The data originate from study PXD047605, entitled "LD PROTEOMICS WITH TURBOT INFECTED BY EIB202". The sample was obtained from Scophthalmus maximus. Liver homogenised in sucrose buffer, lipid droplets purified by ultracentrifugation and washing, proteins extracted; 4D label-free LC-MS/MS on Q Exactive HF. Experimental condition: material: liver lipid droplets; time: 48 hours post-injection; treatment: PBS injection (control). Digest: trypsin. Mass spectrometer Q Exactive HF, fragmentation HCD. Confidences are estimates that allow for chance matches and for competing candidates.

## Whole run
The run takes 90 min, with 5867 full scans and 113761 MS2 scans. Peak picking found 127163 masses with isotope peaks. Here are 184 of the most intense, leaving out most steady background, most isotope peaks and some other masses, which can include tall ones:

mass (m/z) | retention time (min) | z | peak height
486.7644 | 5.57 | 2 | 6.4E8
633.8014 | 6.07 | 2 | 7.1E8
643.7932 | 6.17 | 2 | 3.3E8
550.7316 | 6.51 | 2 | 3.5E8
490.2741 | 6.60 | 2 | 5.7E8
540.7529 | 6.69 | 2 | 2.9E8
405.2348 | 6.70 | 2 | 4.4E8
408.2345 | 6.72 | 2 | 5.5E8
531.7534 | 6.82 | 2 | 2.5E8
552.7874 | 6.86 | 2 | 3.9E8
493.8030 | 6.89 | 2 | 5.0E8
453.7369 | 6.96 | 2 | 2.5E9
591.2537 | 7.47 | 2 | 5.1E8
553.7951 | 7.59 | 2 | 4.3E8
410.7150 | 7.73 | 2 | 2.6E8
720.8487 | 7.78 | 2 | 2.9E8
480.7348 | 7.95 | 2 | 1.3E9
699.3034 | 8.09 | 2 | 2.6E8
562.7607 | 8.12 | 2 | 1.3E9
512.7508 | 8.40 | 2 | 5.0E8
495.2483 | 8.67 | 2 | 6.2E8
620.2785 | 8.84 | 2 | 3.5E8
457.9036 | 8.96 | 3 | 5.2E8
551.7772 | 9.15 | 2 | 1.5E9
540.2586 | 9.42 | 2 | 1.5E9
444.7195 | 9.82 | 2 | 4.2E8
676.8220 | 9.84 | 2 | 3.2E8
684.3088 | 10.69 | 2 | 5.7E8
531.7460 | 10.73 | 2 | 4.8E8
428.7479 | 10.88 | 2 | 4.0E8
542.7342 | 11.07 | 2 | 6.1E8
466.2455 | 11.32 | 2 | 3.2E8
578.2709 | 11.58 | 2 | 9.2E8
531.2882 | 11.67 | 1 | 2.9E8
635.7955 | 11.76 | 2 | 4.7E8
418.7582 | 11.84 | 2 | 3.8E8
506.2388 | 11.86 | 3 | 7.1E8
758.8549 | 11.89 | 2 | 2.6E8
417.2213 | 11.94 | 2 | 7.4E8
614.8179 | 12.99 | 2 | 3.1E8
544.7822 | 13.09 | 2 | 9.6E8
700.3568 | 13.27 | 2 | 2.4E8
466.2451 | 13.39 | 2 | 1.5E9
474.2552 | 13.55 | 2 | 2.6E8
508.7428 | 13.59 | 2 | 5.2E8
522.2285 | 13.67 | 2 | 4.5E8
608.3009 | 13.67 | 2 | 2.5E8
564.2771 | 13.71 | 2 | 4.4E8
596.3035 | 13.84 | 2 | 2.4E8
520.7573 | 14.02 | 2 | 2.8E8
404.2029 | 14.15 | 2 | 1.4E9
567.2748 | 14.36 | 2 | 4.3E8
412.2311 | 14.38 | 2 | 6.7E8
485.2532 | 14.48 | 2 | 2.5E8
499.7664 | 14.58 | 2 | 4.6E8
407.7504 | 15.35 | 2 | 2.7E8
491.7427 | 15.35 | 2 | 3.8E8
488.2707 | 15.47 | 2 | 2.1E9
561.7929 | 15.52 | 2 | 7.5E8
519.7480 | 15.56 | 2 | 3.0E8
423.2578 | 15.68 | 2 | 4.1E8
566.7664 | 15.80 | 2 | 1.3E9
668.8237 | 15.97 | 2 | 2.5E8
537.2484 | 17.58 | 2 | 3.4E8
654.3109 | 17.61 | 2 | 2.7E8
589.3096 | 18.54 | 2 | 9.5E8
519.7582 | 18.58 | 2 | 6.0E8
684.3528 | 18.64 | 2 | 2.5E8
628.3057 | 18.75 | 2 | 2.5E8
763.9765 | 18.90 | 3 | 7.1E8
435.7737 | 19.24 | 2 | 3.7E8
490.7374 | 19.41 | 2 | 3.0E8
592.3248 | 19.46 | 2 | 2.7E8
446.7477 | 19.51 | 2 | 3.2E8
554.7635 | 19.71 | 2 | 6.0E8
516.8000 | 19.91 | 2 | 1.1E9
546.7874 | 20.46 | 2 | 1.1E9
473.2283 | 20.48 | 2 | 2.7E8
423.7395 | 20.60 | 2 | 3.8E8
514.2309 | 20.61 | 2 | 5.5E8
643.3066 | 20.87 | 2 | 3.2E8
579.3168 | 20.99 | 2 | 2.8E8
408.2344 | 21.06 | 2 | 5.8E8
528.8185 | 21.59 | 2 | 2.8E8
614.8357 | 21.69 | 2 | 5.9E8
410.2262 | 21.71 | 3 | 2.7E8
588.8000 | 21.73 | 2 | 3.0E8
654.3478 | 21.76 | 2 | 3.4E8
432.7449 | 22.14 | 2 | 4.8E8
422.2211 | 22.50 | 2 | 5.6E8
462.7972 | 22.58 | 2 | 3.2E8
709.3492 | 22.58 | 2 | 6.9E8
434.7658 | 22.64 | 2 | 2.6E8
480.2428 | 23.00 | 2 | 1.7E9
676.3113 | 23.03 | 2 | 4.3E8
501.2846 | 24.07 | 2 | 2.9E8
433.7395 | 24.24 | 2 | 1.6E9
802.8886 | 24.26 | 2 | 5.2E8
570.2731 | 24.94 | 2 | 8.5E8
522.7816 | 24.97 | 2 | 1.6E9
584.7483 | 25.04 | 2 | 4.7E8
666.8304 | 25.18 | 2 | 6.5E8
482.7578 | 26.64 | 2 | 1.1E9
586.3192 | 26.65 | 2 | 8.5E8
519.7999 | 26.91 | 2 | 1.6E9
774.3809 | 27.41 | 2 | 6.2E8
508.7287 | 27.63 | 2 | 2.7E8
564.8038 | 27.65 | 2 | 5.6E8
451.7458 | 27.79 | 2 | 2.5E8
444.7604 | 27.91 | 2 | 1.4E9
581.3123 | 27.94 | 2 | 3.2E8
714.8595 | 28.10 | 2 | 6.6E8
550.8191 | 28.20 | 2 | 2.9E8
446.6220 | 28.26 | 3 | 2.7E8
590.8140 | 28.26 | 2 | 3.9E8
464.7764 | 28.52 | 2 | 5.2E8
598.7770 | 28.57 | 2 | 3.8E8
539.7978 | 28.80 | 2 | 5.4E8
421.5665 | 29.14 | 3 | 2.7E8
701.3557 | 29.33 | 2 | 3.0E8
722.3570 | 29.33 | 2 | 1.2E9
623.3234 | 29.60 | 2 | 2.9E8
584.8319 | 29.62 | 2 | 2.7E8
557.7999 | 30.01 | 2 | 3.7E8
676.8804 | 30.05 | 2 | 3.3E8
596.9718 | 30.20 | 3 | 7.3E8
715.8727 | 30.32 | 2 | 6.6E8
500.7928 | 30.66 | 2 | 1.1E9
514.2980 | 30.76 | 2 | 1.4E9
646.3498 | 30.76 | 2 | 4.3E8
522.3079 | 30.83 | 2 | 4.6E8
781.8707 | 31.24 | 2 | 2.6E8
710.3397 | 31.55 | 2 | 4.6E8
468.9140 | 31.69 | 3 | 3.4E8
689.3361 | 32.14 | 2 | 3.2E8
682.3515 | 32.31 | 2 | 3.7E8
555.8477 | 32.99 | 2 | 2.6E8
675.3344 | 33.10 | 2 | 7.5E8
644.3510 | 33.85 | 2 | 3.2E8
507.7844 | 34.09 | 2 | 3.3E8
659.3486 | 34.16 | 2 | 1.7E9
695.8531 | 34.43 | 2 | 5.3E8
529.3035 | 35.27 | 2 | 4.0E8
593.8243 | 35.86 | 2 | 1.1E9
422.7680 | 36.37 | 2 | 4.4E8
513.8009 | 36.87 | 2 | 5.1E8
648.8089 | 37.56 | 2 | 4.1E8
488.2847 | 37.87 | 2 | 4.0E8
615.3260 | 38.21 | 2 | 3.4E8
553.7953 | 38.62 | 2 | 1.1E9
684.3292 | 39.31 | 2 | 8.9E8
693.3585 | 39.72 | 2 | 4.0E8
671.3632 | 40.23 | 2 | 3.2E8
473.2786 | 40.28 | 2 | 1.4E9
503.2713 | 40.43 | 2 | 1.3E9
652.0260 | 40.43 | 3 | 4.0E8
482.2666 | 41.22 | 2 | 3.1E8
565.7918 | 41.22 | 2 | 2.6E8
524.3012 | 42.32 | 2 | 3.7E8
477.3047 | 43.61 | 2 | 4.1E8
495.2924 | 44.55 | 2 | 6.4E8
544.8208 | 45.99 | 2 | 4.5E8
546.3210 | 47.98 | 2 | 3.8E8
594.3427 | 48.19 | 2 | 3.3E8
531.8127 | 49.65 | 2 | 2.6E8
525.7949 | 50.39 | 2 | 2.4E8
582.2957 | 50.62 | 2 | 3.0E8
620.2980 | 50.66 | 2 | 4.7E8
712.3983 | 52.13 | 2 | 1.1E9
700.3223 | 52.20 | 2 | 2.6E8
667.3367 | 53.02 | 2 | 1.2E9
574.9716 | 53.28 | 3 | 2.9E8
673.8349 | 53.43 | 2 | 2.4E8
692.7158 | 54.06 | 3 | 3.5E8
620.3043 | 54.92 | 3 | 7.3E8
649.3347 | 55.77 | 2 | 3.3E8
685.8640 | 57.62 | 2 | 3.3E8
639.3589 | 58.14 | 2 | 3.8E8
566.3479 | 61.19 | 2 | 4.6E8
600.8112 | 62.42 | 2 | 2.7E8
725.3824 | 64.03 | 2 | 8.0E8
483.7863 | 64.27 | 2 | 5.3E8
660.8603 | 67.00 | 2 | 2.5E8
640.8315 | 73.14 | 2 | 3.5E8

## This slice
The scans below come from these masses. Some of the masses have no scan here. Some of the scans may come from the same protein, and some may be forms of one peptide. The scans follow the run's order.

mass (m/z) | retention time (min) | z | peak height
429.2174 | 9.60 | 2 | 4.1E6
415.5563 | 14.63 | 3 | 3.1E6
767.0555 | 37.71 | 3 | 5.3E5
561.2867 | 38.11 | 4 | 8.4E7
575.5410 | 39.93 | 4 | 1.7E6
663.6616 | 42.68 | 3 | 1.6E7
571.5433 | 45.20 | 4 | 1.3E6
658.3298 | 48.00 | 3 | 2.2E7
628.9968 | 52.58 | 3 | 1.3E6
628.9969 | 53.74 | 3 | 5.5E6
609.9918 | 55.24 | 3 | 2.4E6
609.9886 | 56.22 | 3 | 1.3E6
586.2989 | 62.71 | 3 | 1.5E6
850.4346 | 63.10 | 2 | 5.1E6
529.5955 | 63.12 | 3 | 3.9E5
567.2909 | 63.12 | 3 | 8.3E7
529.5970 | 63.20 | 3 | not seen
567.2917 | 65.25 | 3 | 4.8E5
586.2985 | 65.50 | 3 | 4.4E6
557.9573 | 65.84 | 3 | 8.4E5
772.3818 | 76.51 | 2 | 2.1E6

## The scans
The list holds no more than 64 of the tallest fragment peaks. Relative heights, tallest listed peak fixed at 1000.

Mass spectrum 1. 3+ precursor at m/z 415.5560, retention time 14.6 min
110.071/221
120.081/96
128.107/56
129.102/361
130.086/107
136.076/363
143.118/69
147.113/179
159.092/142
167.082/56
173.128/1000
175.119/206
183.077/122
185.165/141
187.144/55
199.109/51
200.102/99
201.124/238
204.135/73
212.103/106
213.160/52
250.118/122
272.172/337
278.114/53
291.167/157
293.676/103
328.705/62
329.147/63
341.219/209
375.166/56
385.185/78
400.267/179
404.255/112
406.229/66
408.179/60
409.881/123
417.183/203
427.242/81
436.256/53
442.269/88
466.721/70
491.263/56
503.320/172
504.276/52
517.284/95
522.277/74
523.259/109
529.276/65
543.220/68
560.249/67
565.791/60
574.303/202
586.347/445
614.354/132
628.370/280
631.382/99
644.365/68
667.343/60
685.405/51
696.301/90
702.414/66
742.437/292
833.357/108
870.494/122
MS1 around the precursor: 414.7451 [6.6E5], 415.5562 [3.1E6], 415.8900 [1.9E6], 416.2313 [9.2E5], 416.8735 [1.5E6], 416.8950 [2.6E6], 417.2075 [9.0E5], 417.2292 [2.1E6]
Explained peaks: 586.35 = y4, 136.08 = imm. Y, 272.17 = y2, 742.44 = y6, 175.12 = y1, 574.30 = y9++, 400.27 = y3, 159.09 = imm. W, 409.88 = precursor-NH3+++, 870.49 = y7, 212.10 = b2, 293.68 = y4++, 517.28 = y8++, 427.24 = y7-NH3++, 543.22 = b5-NH3, 560.25 = b5, 565.79 = y9-NH3++, 375.17 = b3
Suggested sequence: PNYQGVWKPR [99%]

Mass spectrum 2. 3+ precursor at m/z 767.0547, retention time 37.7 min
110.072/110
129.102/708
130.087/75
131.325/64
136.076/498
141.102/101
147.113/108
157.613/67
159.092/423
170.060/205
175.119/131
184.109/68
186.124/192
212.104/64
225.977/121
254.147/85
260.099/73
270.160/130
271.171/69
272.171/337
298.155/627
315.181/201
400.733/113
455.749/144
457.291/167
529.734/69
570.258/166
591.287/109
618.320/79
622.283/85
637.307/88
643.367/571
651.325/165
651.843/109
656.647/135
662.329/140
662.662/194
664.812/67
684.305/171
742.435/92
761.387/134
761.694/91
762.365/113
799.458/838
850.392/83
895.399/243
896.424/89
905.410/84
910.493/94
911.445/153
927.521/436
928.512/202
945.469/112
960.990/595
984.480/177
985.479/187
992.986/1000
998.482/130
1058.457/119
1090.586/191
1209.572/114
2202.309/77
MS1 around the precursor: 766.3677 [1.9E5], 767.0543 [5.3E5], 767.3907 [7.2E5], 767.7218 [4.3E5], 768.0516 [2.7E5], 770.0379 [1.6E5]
Explained peaks: 992.99 = y16++, 799.46 = y6, 298.16 = b2-NH3, 960.99 = y16-CH4SO++, 643.37 = y4, 136.08 = imm. Y, 927.52 = y7, 159.09 = imm. W, 272.17 = y2, 315.18 = b2, 662.66 = y16+++ iso1, 1090.59 = y8, 984.48 = y16-NH3++, 684.31 = int(PPM[+15.9949]IDN), 457.29 = y3, 570.26 = int(PPM[+15.9949]ID), 455.75 = y7-NH3++, 662.33 = y16+++, 761.39 = precursor-NH3+++, 175.12 = y1, 998.48 = b8, 1209.57 = b10, 910.49 = y7-NH3, 742.44 = y5, 184.11 = int(NP-CO), 212.10 = int(NP)
Suggested sequence: WKPPM[+15.9949]IDNPNYQGVWK[+57.0215]PR [85%]

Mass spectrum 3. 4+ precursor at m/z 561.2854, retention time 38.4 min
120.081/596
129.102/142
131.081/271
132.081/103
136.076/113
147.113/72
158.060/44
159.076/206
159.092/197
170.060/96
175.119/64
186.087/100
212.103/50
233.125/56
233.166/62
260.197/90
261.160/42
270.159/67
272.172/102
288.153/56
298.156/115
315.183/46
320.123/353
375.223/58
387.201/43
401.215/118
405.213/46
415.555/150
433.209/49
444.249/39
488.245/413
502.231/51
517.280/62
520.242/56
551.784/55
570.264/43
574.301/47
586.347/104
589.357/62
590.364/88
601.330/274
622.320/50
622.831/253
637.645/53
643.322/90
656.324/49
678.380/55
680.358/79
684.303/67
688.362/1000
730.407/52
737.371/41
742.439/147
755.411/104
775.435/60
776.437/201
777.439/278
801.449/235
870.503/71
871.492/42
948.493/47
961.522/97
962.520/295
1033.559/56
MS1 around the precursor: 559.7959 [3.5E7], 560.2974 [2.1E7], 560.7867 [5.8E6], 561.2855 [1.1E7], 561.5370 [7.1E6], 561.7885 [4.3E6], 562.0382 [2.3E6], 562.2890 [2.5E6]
Against scan 2, this peptide measures about 57.03 Da lighter. Shared peaks include scan 2's b2, y1 and y2. Shifted by that mass, divided by the ion's charge: that scan's y4 to 586.35, y6 to 742.44, y7 to 870.50, y8 to 1033.56, y16+++ to 643.32.
Explained peaks: 622.83 = y10++, 159.09 = imm. W, 415.56 = y10+++, 742.44 = y6, 298.16 = b2-NH3, 136.08 = imm. Y, 586.35 = y4, 272.17 = y2, 643.32 = y16+++, 870.50 = y7, 684.30 = int(PPM[+15.9949]IDN), 175.12 = y1, 517.28 = y8++, 1033.56 = y8, 656.32 = b5, 574.30 = y9++, 315.18 = b2, 570.26 = int(PPM[+15.9949]ID), 737.37 = y12++
Suggested sequence: WKPPM[+15.9949]IDNPNYQGVWKPR [99%]
Likely interfering peptide: GDFLSISPER, 2+, precursor 560.78. Ions: 320.12 = b3, 401.22 = y3, 433.21 = b4, 488.25 = y4, 520.24 = b5, 601.33 = y5, 688.36 = y6, 801.45 = y7

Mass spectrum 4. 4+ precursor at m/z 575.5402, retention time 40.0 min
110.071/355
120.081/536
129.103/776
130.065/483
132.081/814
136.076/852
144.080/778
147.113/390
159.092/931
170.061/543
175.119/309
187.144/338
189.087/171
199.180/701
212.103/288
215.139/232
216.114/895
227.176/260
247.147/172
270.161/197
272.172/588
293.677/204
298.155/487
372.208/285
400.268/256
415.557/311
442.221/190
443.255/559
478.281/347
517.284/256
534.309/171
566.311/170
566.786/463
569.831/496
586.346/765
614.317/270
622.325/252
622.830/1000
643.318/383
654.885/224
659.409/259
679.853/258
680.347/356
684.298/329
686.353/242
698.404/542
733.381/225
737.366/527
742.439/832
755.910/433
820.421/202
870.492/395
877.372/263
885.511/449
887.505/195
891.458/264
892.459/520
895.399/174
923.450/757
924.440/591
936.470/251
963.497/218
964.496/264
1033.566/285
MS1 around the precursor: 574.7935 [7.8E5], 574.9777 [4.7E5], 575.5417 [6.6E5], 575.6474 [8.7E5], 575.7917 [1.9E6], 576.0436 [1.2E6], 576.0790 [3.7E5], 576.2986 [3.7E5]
Compared with scan 3, the neutral mass is about 57.02 Da heavier. Recurring here: scan 3's y6, y7, y8, y8++, y10++, y10+++, y12++ and y16+++. Shifted by that mass: that scan's b2 to 372.21.
Explained peaks: 622.83 = y10++, 159.09 = imm. W, 216.11 = a1, 136.08 = imm. Y, 742.44 = y6, 586.35 = y4, 923.45 = b7-H2O, 924.44 = b7-NH3, 272.17 = y2, 737.37 = y12++, 870.49 = y7, 643.32 = y16+++, 415.56 = y10+++, 175.12 = y1, 212.10 = int(NP), 1033.57 = y8, 372.21 = b2, 614.32 = y10-NH3++, 679.85 = y11++, 517.28 = y8++, 400.27 = y3, 293.68 = y4++, 566.31 = b4
Suggested sequence: [+57.0215]-WKPPM[+15.9949]IDNPNYQGVWKPR [55%] or WK[+57.0215]PPM[+15.9949]IDNPNYQGVWKPR [15%]

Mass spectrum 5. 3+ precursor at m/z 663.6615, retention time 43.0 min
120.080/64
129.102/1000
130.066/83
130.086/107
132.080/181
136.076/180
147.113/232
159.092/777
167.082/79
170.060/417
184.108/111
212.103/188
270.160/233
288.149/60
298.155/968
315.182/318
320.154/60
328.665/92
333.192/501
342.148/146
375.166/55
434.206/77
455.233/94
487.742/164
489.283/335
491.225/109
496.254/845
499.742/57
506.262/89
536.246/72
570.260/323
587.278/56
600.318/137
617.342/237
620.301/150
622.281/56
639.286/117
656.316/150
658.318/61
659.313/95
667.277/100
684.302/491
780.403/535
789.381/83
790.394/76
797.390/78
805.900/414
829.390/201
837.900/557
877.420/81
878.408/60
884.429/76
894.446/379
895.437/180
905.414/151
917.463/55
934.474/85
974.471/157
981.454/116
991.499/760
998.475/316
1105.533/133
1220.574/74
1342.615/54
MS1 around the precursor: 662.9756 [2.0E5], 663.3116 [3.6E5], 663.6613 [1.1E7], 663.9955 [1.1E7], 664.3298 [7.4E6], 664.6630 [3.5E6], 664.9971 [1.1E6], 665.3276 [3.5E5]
Against scan 3, the neutral mass is about 253.15 Da lighter. Shared peaks include that scan's b2 and b5. Moved by the same mass, divided by the ion's charge: that scan's y4 to 333.19 (y2 here), y6 to 489.28 (y4 here), y7 to 617.34 (y5 here), y8 to 780.40 (y6 here), y10++ to 496.25 (y8++ here).
Explained peaks: 129.10 = y1-H2O, 298.16 = b2-NH3, 496.25 = y8++, 159.09 = imm. W, 991.50 = y8, 837.90 = y14++, 780.40 = y6, 333.19 = y2, 684.30 = int(PPM[+15.9949]IDN), 805.90 = y14-CH4SO++, 894.45 = y7, 489.28 = y4, 570.26 = int(PPM[+15.9949]ID), 315.18 = b2, 998.48 = b8, 617.34 = y5, 147.11 = y1, 829.39 = y14-NH3++, 212.10 = int(NP), 136.08 = imm. Y, 487.74 = y8-NH3++, 974.47 = y8-NH3, 656.32 = b5, 342.15 = int(PPM[+15.9949]), 600.32 = y5-NH3, 1105.53 = y9, 981.45 = b8-NH3, 184.11 = int(NP-CO), 491.23 = b8-NH3++, 130.09 = y1-NH3, 659.31 = int(PNYQGV), 455.23 = int(PPM[+15.9949]I), 328.67 = b5++, 934.47 = b8-CH4SO, 789.38 = y13++, 877.42 = y7-NH3, 434.21 = b7-NH3++, 884.43 = b7, 1220.57 = y10, 320.15 = b5-NH3++, 499.74 = b8++, 375.17 = int(PNY)
Suggested sequence: WKPPM[+15.9949]IDNPNYQGVWK [90%] or WKPP[+15.9949]MIDNPNYQGVWK [5%]

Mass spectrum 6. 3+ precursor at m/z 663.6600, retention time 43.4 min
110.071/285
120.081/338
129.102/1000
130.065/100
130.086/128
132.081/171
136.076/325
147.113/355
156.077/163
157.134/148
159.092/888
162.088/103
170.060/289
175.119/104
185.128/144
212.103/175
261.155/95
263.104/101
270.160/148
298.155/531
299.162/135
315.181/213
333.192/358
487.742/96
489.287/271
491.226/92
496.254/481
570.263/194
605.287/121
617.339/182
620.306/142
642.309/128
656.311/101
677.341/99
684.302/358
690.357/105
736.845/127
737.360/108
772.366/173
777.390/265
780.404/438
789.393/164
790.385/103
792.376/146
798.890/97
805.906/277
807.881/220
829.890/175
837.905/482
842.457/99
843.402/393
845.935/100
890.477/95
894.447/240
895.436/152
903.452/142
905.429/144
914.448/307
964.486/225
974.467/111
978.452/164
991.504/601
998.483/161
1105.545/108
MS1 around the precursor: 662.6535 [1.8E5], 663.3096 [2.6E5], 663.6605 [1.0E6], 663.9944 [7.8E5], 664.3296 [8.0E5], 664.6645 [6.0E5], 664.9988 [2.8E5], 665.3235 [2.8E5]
The same precursor as scan 5 and at about the same time. Recurring here: that scan's y4, y5, y6, y7, y8, y8++, y9 and y14++.
Explained peaks: 129.10 = y1-H2O, 159.09 = imm. W, 991.50 = y8, 298.16 = b2-NH3, 837.91 = y14++, 496.25 = y8++, 780.40 = y6, 684.30 = int(PPM[+15.9949]IDN), 333.19 = y2, 147.11 = y1, 136.08 = imm. Y, 805.91 = y14-CH4SO++, 489.29 = y4, 894.45 = y7, 315.18 = b2, 570.26 = int(PPM[+15.9949]ID), 617.34 = y5, 212.10 = int(NP), 998.48 = b8, 130.09 = y1-NH3, 605.29 = b10++, 974.47 = y8-NH3, 1105.55 = y9, 656.31 = b5, 487.74 = y8-NH3++, 491.23 = b8-NH3++
Suggested sequence: WKPPM[+15.9949]IDNPNYQGVWK [90%]

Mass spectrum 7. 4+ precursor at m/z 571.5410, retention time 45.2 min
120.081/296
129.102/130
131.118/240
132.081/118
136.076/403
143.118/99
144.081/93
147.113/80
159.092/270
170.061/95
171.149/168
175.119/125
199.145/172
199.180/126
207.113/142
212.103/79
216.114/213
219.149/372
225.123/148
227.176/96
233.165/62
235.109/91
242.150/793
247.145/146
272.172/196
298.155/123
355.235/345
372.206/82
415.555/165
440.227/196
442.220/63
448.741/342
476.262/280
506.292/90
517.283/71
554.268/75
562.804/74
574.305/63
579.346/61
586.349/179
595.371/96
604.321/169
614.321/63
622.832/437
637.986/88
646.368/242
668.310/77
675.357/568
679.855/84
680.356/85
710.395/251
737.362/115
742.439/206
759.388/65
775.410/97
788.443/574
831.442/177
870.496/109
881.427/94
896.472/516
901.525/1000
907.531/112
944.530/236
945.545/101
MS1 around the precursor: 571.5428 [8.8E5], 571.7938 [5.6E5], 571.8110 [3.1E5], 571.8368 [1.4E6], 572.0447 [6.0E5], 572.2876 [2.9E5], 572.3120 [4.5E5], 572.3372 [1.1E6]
Explained peaks: 622.83 = y10++, 136.08 = imm. Y, 159.09 = imm. W, 216.11 = a1, 742.44 = y6, 272.17 = y2, 586.35 = y4, 415.56 = y10+++, 175.12 = y1, 737.36 = y12++, 870.50 = y7, 637.99 = y16+++, 680.36 = y11++ iso1, 679.86 = y11++, 372.21 = b2, 668.31 = int(PPMIDN), 554.27 = int(PPMID), 517.28 = y8++, 614.32 = y10-NH3++, 574.31 = y9++
Suggested sequence: [+57.0215]-WKPPMIDNPNYQGVWKPR [40%] or WK[+57.0215]PPMIDNPNYQGVWKPR [15%] or WKPPM[+57.0215]IDNPNYQGVWKPR [5%]

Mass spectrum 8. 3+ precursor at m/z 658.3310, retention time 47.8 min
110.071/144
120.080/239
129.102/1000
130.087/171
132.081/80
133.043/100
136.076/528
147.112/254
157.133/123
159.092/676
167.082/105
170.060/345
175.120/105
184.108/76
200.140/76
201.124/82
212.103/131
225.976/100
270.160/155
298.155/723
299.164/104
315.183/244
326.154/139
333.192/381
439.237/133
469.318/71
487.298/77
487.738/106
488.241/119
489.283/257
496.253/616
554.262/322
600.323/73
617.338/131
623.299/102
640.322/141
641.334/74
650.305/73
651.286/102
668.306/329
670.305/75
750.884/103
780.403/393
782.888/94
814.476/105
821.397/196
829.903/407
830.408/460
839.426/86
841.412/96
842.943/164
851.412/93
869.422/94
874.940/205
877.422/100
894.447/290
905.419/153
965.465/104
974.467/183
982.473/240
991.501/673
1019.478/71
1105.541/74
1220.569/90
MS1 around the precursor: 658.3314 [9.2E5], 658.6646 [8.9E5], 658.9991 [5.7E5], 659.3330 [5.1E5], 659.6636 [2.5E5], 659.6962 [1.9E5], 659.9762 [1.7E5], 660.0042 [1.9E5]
Against scan 6, the neutral mass is about 15.99 Da lighter. The peaks in common include that scan's y2, y4, y5, y6, y7, y8, y8++ and y9. Moved by the same mass, divided by the ion's charge: that scan's b5 to 640.32, b8 to 982.47, y14++ to 829.90.
Explained peaks: 129.10 = y1-H2O, 298.16 = b2-NH3, 159.09 = imm. W, 991.50 = y8, 496.25 = y8++, 136.08 = imm. Y, 830.41 = y14++ iso1, 829.90 = y14++, 780.40 = y6, 333.19 = y2, 668.31 = int(PPMIDN), 554.26 = int(PPMID), 894.45 = y7, 489.28 = y4, 147.11 = y1, 315.18 = b2, 982.47 = b8, 821.40 = y14-NH3++, 974.47 = y8-NH3, 130.09 = y1-NH3, 905.42 = b15-NH3++, 640.32 = b5, 326.15 = int(PPM), 439.24 = int(PPMI), 212.10 = int(NP), 617.34 = y5, 488.24 = y8-NH3++ iso1, 487.74 = y8-NH3++, 623.30 = b5-NH3, 877.42 = y7-NH3, 851.41 = b7-NH3, 1220.57 = y10, 184.11 = int(NP-CO), 670.31 = b11-NH3++, 1105.54 = y9
Suggested sequence: WKPPMIDNPNYQGVWK [99%]

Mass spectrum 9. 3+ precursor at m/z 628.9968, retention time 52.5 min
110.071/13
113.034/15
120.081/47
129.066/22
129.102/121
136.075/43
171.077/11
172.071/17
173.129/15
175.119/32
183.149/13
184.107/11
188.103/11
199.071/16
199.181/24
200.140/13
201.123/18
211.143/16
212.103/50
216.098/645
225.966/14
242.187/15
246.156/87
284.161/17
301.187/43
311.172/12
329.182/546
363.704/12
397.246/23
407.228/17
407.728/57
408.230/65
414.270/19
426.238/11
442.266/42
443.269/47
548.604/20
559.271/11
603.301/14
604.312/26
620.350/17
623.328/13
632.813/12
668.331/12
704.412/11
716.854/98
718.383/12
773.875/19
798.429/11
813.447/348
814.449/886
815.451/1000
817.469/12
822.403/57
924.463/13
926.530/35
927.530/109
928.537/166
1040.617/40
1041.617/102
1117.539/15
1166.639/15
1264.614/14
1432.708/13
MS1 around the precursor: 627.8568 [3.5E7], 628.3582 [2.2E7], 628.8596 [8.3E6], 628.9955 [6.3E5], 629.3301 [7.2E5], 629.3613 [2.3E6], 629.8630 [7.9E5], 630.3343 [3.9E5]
Explained peaks: 716.85 = y11++, 822.40 = y13++, 120.08 = imm. F, 175.12 = y1, 548.60 = y13+++, 773.88 = y12++, 1117.54 = y8, 242.19 = b2, 1264.61 = y9, 1432.71 = y11, 110.07 = imm. H, 623.33 = precursor-NH3+++, 632.81 = y9++, 363.70 = y5++, 668.33 = y10++, 559.27 = y8++
Suggested sequence: KIPNPAFFEDLH[+57.0215]PFR [35%]

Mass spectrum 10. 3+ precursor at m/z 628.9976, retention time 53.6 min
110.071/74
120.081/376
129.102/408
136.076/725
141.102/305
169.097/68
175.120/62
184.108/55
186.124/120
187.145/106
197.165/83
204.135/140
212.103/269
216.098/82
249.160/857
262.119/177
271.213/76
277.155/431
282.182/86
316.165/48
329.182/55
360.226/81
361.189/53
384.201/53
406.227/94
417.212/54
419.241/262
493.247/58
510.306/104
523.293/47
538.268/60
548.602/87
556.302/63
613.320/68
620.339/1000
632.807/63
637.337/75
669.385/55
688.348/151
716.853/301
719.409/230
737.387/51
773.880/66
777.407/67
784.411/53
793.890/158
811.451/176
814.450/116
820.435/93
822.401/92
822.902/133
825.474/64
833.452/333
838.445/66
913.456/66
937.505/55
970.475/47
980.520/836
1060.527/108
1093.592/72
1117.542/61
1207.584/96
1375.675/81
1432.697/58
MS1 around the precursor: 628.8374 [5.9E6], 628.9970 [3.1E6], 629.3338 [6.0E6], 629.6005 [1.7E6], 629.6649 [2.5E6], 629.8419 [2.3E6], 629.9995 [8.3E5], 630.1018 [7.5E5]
Explained peaks: 120.08 = imm. F, 141.10 = b2-H2O++, 419.24 = y3, 793.89 = y13++, 688.35 = y11++, 186.12 = b1, 1060.53 = y8, 510.31 = b4, 1207.58 = y9, 282.18 = b2-NH3, 1375.68 = y11, 271.21 = a2, 110.07 = imm. H, 773.88 = b13-NH3++, 913.46 = y7, 825.47 = b7, 556.30 = y4, 175.12 = y1, 669.39 = y5, 784.41 = y6, 384.20 = y6-NH3++, 316.17 = int(PAF)
Suggested sequence: [+57.0215]-KIPNPAFFEDLHPFR [65%] or K[+57.0215]IPNPAFFEDLHPFR [15%]

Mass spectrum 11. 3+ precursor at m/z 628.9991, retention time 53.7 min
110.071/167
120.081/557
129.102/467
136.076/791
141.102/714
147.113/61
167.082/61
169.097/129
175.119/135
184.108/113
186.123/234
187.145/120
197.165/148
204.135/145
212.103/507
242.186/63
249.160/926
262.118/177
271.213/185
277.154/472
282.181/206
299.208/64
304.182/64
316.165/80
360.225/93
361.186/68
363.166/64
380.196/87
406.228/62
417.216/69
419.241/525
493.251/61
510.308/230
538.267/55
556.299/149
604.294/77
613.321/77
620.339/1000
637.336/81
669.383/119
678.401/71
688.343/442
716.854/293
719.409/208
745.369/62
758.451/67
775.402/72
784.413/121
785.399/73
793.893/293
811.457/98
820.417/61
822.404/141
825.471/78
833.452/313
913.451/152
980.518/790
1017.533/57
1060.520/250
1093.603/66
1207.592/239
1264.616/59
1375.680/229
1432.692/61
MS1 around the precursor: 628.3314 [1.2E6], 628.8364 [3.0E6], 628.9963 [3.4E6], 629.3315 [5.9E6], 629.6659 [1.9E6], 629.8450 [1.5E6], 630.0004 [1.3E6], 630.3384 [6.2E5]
Explained peaks: 141.10 = b2-H2O++, 120.08 = imm. F, 419.24 = y3, 688.34 = y11++, 793.89 = y13++, 1060.52 = y8, 1207.59 = y9, 186.12 = b1, 510.31 = b4, 1375.68 = y11, 282.18 = b2-NH3, 271.21 = a2, 110.07 = imm. H, 913.45 = y7, 556.30 = y4, 175.12 = y1, 784.41 = y6, 669.38 = y5, 380.20 = int(PNPA), 316.17 = int(PAF), 825.47 = b7, 604.29 = y9++, 678.40 = b6, 299.21 = b2, 304.18 = b5++, 745.37 = y12++
Suggested sequence: [+57.0215]-KIPNPAFFEDLHPFR [80%] or K[+57.0215]IPNPAFFEDLHPFR [5%]

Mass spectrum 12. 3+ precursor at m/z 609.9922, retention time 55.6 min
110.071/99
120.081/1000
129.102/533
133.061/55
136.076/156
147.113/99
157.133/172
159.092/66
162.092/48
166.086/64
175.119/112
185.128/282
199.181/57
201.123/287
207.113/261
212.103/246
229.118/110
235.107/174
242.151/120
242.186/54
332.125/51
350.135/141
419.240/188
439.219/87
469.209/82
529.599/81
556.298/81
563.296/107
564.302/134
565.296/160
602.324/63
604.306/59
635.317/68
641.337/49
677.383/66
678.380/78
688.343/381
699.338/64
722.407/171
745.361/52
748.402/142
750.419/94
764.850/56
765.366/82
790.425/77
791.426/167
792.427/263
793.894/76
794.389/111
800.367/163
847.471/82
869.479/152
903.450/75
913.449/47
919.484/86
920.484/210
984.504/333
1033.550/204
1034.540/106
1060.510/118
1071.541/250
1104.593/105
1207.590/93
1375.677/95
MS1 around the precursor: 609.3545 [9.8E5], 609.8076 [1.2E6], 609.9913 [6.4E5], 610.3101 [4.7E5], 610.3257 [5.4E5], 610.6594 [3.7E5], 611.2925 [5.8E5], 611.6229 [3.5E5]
Explained peaks: 120.08 = imm. F, 688.34 = y11++, 419.24 = y3, 175.12 = y1, 794.39 = y13++ iso1, 110.07 = imm. H, 1375.68 = y11, 1207.59 = y9, 529.60 = y13+++, 556.30 = y4, 793.89 = y13++, 242.19 = b2, 745.36 = y12++, 913.45 = y7
Suggested sequence: KIPNPAFFEDLHPFR [99%]
Likely interfering peptide: FSDFLGLYEK, 2+, precursor 609.81. Ions: 147.11 = y1, 235.11 = b2, 350.14 = b3, 439.22 = y3, 722.41 = y6, 869.48 = y7, 984.50 = y8, 1071.54 = y9

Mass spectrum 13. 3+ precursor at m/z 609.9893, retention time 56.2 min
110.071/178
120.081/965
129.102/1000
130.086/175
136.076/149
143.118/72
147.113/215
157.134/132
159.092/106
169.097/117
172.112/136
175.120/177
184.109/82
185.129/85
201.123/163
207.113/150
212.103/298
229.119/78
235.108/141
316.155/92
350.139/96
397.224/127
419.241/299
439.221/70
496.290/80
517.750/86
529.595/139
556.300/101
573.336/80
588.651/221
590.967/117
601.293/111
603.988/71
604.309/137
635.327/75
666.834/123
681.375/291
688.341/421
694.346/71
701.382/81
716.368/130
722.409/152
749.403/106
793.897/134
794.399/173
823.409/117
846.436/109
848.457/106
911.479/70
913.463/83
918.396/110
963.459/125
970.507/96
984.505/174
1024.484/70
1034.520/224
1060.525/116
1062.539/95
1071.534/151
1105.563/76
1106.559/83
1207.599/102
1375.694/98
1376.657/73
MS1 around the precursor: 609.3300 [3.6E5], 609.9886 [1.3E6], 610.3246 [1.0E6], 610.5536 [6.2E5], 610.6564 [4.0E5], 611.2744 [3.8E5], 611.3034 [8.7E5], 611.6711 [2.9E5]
The same precursor as scan 12. Recurring here: that scan's y1, y3, y4, y7, y9, y11, y11++ and y13++.
Explained peaks: 120.08 = imm. F, 688.34 = y11++, 419.24 = y3, 110.07 = imm. H, 175.12 = y1, 794.40 = y13++ iso1, 604.31 = y9++, 793.90 = y13++, 1060.53 = y8, 1207.60 = y9, 556.30 = y4, 1375.69 = y11, 913.46 = y7, 603.99 = precursor-H2O+++
Suggested sequence: KIPNPAFFEDLHPFR [99%]
Likely interfering peptide: FSDFLGLYEK, 2+, precursor 609.81. Ions: 147.11 = y1, 235.11 = b2, 350.14 = b3, 439.22 = y3, 722.41 = y6, 984.51 = y8

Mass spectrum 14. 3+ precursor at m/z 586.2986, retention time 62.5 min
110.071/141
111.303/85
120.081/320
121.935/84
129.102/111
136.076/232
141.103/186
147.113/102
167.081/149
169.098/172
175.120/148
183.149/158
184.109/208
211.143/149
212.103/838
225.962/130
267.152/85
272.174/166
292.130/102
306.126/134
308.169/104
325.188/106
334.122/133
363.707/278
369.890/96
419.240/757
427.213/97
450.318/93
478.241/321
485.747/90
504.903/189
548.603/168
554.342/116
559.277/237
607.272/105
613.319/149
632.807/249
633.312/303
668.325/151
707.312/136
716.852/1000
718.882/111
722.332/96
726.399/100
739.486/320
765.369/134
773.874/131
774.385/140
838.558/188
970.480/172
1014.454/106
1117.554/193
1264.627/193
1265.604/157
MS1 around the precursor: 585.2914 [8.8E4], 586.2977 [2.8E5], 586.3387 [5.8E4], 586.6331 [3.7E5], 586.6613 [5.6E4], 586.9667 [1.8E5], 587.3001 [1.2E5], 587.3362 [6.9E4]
Explained peaks: 716.85 = y11++, 212.10 = int(PN), 419.24 = y3, 478.24 = y11+++, 120.08 = imm. F, 633.31 = y9++ iso1, 363.71 = y5++, 632.81 = y9++, 559.28 = y8++, 184.11 = int(PN-CO), 1117.55 = y8, 1264.63 = y9, 141.10 = int(PA-CO), 970.48 = y7, 169.10 = int(PA), 548.60 = y13+++, 183.15 = a2, 668.33 = y10++, 613.32 = y4, 211.14 = b2, 175.12 = y1, 110.07 = imm. H, 765.37 = y12-NH3++, 773.87 = y12++, 1014.45 = b9-NH3, 325.19 = b3, 308.17 = int(LH[+57.0215]), 726.40 = y5, 485.75 = y7++
Suggested sequence: IPNPAFFEDLH[+57.0215]PFR [90%]

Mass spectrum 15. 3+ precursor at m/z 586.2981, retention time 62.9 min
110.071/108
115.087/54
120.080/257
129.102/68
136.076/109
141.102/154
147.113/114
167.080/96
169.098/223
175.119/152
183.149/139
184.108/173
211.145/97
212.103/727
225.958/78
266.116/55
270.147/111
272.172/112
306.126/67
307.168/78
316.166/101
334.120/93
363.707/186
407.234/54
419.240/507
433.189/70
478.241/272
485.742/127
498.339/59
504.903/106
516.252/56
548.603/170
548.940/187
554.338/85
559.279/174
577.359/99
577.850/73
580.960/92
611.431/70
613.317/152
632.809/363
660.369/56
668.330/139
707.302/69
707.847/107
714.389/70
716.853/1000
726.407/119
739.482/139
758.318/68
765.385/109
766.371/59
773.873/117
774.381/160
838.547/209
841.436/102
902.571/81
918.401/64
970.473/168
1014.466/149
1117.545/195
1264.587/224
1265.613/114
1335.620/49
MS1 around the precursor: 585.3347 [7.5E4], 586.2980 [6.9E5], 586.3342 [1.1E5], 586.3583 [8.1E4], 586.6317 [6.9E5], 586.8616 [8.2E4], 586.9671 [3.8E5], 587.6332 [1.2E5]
Same precursor as scan 14 and at about the same time. The peaks in common include scan 14's y8, y8++, y9++, y10++, y11++, y11+++, y12++ and y13+++.
Explained peaks: 716.85 = y11++, 212.10 = int(PN), 419.24 = y3, 632.81 = y9++, 478.24 = y11+++, 120.08 = imm. F, 169.10 = int(PA), 1117.55 = y8, 548.94 = y13+++ iso1, 363.71 = y5++, 559.28 = y8++, 184.11 = int(PN-CO), 548.60 = y13+++, 970.47 = y7, 774.38 = y12++ iso1, 141.10 = int(PA-CO), 613.32 = y4, 175.12 = y1, 1014.47 = b9-NH3, 668.33 = y10++, 183.15 = a2, 485.74 = y7++, 726.41 = y5, 773.87 = y12++, 110.07 = imm. H, 707.85 = y11-H2O++, 841.44 = y6, 316.17 = int(PAF), 211.15 = b2, 307.17 = y4++, 707.30 = int(PAFFED), 516.25 = y12+++
Suggested sequence: IPNPAFFEDLH[+57.0215]PFR [90%]

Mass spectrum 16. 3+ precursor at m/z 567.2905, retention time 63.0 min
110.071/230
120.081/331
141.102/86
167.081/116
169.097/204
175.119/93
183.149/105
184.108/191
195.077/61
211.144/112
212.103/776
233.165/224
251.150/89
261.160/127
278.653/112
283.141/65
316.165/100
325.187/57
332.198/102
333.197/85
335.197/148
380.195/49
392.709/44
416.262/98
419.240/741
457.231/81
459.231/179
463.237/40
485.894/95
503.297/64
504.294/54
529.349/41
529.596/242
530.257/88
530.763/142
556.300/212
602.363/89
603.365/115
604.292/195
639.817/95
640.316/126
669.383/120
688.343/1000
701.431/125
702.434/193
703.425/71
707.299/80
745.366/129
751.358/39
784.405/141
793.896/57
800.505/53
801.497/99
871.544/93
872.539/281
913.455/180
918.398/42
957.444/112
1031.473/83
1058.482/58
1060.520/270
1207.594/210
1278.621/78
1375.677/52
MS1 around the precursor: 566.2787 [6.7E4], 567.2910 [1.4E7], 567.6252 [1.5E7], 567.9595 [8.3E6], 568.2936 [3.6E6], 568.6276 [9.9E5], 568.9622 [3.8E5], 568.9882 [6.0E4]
Compared with scan 15, the neutral mass is about 57.02 Da lighter. The peaks in common include scan 15's b2, y1 and y3. Moved by the same mass, divided by the ion's charge: that scan's y4 to 556.30, y4++ to 278.65, y5 to 669.38, y5++ to 335.20, y6 to 784.41.
Explained peaks: 688.34 = y11++, 212.10 = int(PN), 419.24 = y3, 120.08 = imm. F, 1060.52 = y8, 529.60 = y13+++, 110.07 = imm. H, 556.30 = y4, 1207.59 = y9, 169.10 = int(PA), 604.29 = y9++, 184.11 = int(PN-CO), 913.46 = y7, 459.23 = y11+++, 335.20 = y5++, 530.76 = y8++, 784.41 = y6, 745.37 = y12++, 640.32 = y10++ iso1, 669.38 = y5, 211.14 = b2, 278.65 = y4++, 183.15 = a2, 316.17 = int(PAF), 639.82 = y10++, 175.12 = y1, 251.15 = int(LH), 141.10 = int(PA-CO), 1031.47 = b9, 457.23 = y7++, 707.30 = int(PAFFED), 1278.62 = y10, 283.14 = int(NPA), 325.19 = b3, 793.90 = y13++, 1375.68 = y11, 380.20 = int(PNPA), 392.71 = y6++, 463.24 = int(PAFF)
Suggested sequence: IPNPAFFEDLHPFR [99%]
Likely interfering peptide: FLAVVVSALGR, 2+, precursor 566.35. Ions: 261.16 = b2, 332.20 = b3, 416.26 = y4, 503.30 = y5, 602.36 = y6, 701.43 = y7

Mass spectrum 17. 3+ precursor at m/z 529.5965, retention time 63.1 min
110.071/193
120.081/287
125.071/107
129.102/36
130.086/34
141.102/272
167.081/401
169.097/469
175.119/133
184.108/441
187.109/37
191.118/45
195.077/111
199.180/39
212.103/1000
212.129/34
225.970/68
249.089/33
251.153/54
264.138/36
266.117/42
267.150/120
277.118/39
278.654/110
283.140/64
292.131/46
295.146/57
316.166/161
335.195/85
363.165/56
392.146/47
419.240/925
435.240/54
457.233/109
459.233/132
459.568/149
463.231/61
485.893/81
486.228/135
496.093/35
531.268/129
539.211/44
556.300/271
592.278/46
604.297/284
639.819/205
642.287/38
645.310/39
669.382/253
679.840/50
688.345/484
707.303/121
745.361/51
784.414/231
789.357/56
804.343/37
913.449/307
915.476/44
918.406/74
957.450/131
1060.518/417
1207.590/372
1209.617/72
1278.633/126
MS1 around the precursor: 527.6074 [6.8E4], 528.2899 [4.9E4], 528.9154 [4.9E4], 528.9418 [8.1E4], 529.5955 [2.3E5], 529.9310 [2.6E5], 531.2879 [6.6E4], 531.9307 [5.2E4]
Against scan 16, this peptide measures about 113.08 Da lighter. The two peak together, so the shorter may have broken off the longer in the ion source. Recurring here: that scan's y8, y9, y9++, y10, y10++, y11++, y11+++ and y12++. Shifted by that mass: that scan's b3 to 212.10 (b2 here), b9 to 918.41 (b8 here).
Explained peaks: 212.10 = b2, 419.24 = y3, 688.35 = y11++, 169.10 = int(PA), 184.11 = a2, 1060.52 = y8, 1207.59 = y9, 913.45 = y7, 120.08 = imm. F, 604.30 = y9++, 141.10 = int(PA-CO), 556.30 = y4, 669.38 = y5, 784.41 = y6, 639.82 = y10++, 110.07 = imm. H, 316.17 = int(PAF), 459.57 = y11+++ iso1, 175.12 = y1, 459.23 = y11+++, 1278.63 = y10, 707.30 = int(PAFFED), 267.15 = int(FF-CO), 195.08 = b2-NH3, 278.65 = y4++, 457.23 = y7++, 335.20 = y5++, 918.41 = b8, 283.14 = int(NPA), 463.23 = int(PAFF), 295.15 = int(FF), 363.17 = b4-NH3, 251.15 = int(LH), 745.36 = y12++, 679.84 = y11-NH3++, 392.15 = int(FED), 292.13 = b3-NH3, 592.28 = int(PAFFE), 539.21 = int(FFED), 277.12 = int(FE)
Suggested sequence: PNPAFFEDLHPFR [99%]

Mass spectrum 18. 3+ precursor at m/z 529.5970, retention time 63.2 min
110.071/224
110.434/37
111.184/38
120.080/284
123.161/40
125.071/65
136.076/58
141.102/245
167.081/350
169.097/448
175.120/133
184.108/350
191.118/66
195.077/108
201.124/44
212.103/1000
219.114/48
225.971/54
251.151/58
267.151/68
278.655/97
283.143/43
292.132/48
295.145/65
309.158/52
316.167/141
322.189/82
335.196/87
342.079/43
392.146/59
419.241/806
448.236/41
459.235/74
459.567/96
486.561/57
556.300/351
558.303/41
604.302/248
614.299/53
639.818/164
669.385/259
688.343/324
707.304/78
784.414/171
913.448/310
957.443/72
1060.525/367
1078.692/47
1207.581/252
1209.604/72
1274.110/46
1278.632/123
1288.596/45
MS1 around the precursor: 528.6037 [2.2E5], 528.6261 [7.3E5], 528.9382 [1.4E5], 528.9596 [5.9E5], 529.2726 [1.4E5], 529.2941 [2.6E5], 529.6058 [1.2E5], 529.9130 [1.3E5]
The same precursor as scan 17 and at about the same time. Recurring here: scan 17's y7, y8, y9, y9++, y10, y10++, y11++ and y11+++.
Explained peaks: 212.10 = b2, 419.24 = y3, 169.10 = int(PA), 1060.53 = y8, 556.30 = y4, 184.11 = a2, 688.34 = y11++, 913.45 = y7, 120.08 = imm. F, 669.39 = y5, 1207.58 = y9, 604.30 = y9++, 141.10 = int(PA-CO), 110.07 = imm. H, 784.41 = y6, 639.82 = y10++, 316.17 = int(PAF), 175.12 = y1, 1278.63 = y10, 195.08 = b2-NH3, 278.66 = y4++, 459.57 = y11+++ iso1, 335.20 = y5++, 322.19 = y2, 707.30 = int(PAFFED), 459.24 = y11+++, 267.15 = int(FF-CO), 191.12 = int(AF-CO), 295.15 = int(FF), 392.15 = int(FED), 251.15 = int(LH), 309.16 = b3, 219.11 = int(AF), 292.13 = b3-NH3, 283.14 = int(NPA)
Suggested sequence: PNPAFFEDLHPFR [99%]

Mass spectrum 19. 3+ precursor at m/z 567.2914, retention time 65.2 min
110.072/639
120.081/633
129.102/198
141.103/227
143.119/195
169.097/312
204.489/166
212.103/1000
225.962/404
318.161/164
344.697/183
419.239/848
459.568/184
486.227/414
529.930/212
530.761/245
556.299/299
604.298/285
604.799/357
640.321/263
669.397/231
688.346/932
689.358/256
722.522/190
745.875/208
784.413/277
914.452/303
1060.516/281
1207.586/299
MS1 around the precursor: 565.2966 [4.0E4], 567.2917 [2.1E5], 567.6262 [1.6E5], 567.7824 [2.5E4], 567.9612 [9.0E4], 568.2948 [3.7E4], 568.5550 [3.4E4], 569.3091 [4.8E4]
The same precursor as scan 16, but 2 min later. Shared peaks include that scan's y3, y4, y6, y8, y8++, y9, y9++ and y11++.
Explained peaks: 212.10 = int(PN), 688.35 = y11++, 419.24 = y3, 110.07 = imm. H, 120.08 = imm. F, 604.80 = y9++ iso1, 169.10 = int(PA), 1207.59 = y9, 556.30 = y4, 604.30 = y9++, 1060.52 = y8, 784.41 = y6, 530.76 = y8++, 141.10 = int(PA-CO)
Suggested sequence: IPNPAFFEDLHPFR [90%]

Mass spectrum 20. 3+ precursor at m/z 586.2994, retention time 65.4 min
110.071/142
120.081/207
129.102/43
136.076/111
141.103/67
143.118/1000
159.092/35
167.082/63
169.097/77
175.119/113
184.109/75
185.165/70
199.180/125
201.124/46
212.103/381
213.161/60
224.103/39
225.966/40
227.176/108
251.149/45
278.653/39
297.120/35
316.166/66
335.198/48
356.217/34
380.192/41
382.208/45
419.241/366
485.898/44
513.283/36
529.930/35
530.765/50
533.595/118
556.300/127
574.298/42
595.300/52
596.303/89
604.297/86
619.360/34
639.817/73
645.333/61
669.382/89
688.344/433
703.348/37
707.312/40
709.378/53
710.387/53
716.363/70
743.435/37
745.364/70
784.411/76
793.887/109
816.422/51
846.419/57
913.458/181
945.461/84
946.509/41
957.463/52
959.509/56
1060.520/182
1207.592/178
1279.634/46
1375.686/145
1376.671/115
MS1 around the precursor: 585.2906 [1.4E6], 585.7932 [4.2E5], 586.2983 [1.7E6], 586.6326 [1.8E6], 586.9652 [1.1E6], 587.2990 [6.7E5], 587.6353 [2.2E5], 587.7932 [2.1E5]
Compared with scan 19, the neutral mass is about 57.02 Da heavier. Shared peaks include scan 19's y3, y4, y6, y8, y8++, y9, y9++ and y11++.
Explained peaks: 143.12 = a1, 688.34 = y11++, 212.10 = int(PN), 419.24 = y3, 120.08 = imm. F, 1060.52 = y8, 913.46 = y7, 1207.59 = y9, 1375.69 = y11, 110.07 = imm. H, 556.30 = y4, 175.12 = y1, 793.89 = y13++, 669.38 = y5, 604.30 = y9++, 169.10 = int(PA), 784.41 = y6, 184.11 = int(PN-CO), 639.82 = y10++, 745.36 = y12++, 141.10 = int(PA-CO), 316.17 = int(PAF), 595.30 = y9-H2O++, 530.77 = y8++, 335.20 = y5++, 251.15 = int(LH), 382.21 = b3, 380.19 = int(PNPA), 278.65 = y4++
Suggested sequence: [+57.0215]-IPNPAFFEDLHPFR [85%]

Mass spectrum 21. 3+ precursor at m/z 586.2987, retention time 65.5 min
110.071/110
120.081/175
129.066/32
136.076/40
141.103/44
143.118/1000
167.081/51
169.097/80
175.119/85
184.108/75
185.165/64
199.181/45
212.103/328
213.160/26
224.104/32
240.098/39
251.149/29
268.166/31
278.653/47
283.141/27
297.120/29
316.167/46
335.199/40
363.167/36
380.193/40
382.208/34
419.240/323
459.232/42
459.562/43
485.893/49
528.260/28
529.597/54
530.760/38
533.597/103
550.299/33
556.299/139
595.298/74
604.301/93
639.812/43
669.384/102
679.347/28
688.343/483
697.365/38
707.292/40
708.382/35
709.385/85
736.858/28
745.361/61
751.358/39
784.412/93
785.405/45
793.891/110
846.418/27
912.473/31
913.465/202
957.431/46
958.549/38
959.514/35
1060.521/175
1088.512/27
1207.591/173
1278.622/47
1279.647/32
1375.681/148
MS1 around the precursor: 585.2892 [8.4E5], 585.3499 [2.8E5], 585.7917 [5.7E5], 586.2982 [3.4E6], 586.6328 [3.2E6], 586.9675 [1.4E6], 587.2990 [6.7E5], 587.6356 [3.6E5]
The same precursor as scan 20 and at about the same time. The peaks in common include that scan's y8++, y9, y9++, y10++, y11, y11++, y12++ and y13++.
Explained peaks: 143.12 = a1, 688.34 = y11++, 212.10 = int(PN), 419.24 = y3, 120.08 = imm. F, 1060.52 = y8, 1207.59 = y9, 1375.68 = y11, 556.30 = y4, 793.89 = y13++, 110.07 = imm. H, 669.38 = y5, 604.30 = y9++, 784.41 = y6, 175.12 = y1, 169.10 = int(PA), 184.11 = int(PN-CO), 595.30 = y9-H2O++, 745.36 = y12++, 529.60 = y13+++, 278.65 = y4++, 1278.62 = y10, 316.17 = int(PAF), 141.10 = int(PA-CO), 639.81 = y10++, 459.56 = y11+++ iso1, 459.23 = y11+++, 380.19 = int(PNPA), 335.20 = y5++, 697.37 = b6, 530.76 = y8++, 382.21 = b3, 550.30 = b5, 268.17 = b2, 251.15 = int(LH), 736.86 = y12-NH3++, 283.14 = int(NPA), 1088.51 = b9
Suggested sequence: [+57.0215]-IPNPAFFEDLHPFR [85%]

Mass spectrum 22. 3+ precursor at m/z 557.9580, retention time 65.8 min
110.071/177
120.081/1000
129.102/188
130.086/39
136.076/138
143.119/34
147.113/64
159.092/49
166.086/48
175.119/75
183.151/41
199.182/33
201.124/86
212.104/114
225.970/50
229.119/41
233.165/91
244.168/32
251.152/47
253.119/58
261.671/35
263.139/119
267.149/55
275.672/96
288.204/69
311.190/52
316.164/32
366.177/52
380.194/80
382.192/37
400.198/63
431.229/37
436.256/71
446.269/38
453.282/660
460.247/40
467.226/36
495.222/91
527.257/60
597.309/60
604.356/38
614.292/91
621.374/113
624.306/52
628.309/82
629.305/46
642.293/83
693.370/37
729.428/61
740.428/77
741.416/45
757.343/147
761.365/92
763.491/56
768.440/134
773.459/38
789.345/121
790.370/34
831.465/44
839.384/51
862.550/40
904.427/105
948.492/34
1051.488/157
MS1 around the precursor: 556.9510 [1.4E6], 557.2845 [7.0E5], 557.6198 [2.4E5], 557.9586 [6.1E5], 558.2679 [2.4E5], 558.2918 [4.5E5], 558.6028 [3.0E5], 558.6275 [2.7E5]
Compared with scan 13, the neutral mass is about 156.09 Da lighter. Moved by the same mass: that scan's y4 to 400.20 (y3 here), y8 to 904.43 (y7 here), y9 to 1051.49 (y8 here).
Explained peaks: 120.08 = imm. F, 453.28 = b4, 110.07 = imm. H, 1051.49 = y8, 768.44 = b7, 263.14 = y2, 212.10 = int(PN), 621.37 = b6, 904.43 = y7, 275.67 = b5++, 495.22 = int(AFFE), 201.12 = int(DL-CO), 628.31 = y5, 380.19 = int(PNPA), 436.26 = b4-NH3, 400.20 = y3, 366.18 = int(DLH), 311.19 = b6++, 166.09 = y1, 251.15 = int(LH), 229.12 = int(DL), 316.16 = int(PAF)
Suggested sequence: KIPNPAFFEDLHPF [99%]

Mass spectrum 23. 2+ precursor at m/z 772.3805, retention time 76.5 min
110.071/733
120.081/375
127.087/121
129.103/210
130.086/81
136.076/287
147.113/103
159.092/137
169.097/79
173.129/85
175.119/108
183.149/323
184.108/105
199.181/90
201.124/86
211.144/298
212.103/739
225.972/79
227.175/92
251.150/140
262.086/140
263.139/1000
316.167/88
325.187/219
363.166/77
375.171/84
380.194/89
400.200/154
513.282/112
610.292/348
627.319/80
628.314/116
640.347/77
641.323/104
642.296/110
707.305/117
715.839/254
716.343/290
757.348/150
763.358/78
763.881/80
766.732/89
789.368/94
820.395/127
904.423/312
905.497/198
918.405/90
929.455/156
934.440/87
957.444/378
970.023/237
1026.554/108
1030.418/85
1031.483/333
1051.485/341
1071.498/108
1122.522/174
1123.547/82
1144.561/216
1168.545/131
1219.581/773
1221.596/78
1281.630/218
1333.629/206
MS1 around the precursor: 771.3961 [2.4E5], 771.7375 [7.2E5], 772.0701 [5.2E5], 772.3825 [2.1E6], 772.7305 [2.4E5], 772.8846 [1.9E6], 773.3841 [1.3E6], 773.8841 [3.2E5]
Against scan 22, the neutral mass is about 128.11 Da lighter. Recurring here: that scan's y2, y3, y5, y7 and y8. Shifted by that mass: that scan's b7 to 640.35 (b6 here).
Explained peaks: 263.14 = y2, 1219.58 = y10, 212.10 = int(PN), 110.07 = imm. H, 120.08 = imm. F, 610.29 = y10++, 1051.49 = y8, 1031.48 = b9, 183.15 = a2, 904.42 = y7, 211.14 = b2, 716.34 = y12++ iso1, 715.84 = y12++, 325.19 = b3, 1281.63 = b11, 1144.56 = b10, 1333.63 = y11, 1122.52 = y9, 400.20 = y3, 757.35 = y6, 251.15 = int(LH), 707.31 = int(PAFFED), 628.31 = y5, 513.28 = y4, 184.11 = int(PN-CO), 641.32 = b11++, 380.19 = int(PNPA), 316.17 = int(PAF), 763.88 = precursor-NH3++, 169.10 = int(PA), 640.35 = b6
Suggested sequence: IPNPAFFEDLHPF [99%]

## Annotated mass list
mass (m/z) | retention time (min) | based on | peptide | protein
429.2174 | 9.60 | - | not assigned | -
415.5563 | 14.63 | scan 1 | PNYQGVWKPR | Calnexin (A0A6A4T240)
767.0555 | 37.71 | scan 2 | WKPPM[+15.9949]IDNPNYQGVWK[+57.0215]PR | Calnexin (A0A6A4T240)
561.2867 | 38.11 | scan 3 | WKPPM[+15.9949]IDNPNYQGVWKPR | Calnexin (A0A6A4T240)
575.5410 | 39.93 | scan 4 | [+57.0215]-WKPPM[+15.9949]IDNPNYQGVWKPR (uncertain) | Calnexin (A0A6A4T240), if the peptide is right
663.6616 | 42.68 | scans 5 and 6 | WKPPM[+15.9949]IDNPNYQGVWK | Calnexin (A0A6A4T240)
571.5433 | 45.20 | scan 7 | [+57.0215]-WKPPMIDNPNYQGVWKPR (only a guess) | Calnexin (A0A6A4T240), if the peptide is right
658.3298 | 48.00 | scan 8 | WKPPMIDNPNYQGVWK | Calnexin (A0A6A4T240)
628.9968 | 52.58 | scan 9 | KIPNPAFFEDLH[+57.0215]PFR (only a guess) | Calnexin (A0A6A4T240), if the peptide is right
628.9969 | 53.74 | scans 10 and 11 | [+57.0215]-KIPNPAFFEDLHPFR (site uncertain) | Calnexin (A0A6A4T240)
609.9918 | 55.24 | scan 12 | KIPNPAFFEDLHPFR | Calnexin (A0A6A4T240)
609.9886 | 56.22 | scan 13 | KIPNPAFFEDLHPFR | Calnexin (A0A6A4T240)
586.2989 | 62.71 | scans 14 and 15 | IPNPAFFEDLH[+57.0215]PFR | Calnexin (A0A6A4T240)
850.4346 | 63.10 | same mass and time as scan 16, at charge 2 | IPNPAFFEDLHPFR | Calnexin (A0A6A4T240)
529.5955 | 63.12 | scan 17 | PNPAFFEDLHPFR | Calnexin (A0A6A4T240)
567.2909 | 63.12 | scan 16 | IPNPAFFEDLHPFR | Calnexin (A0A6A4T240)
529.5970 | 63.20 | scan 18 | PNPAFFEDLHPFR | Calnexin (A0A6A4T240)
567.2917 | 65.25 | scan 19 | IPNPAFFEDLHPFR | Calnexin (A0A6A4T240)
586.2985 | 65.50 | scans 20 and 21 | [+57.0215]-IPNPAFFEDLHPFR | Calnexin (A0A6A4T240)
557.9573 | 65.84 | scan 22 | KIPNPAFFEDLHPF | Calnexin (A0A6A4T240)
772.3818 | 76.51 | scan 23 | IPNPAFFEDLHPF | Calnexin (A0A6A4T240)

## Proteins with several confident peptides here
- Scans 1, 2, 3, 5, 6, 8, 11, 12, 13, 14, 15, 16, 17, 18, 19, 20, 21, 22 and 23: 8 peptides of Calnexin (F2P81_008372, A0A6A4T240). These scans cover residues 389-421 of its 610 residues. Scans 4, 7, 9 and 10 may belong here too.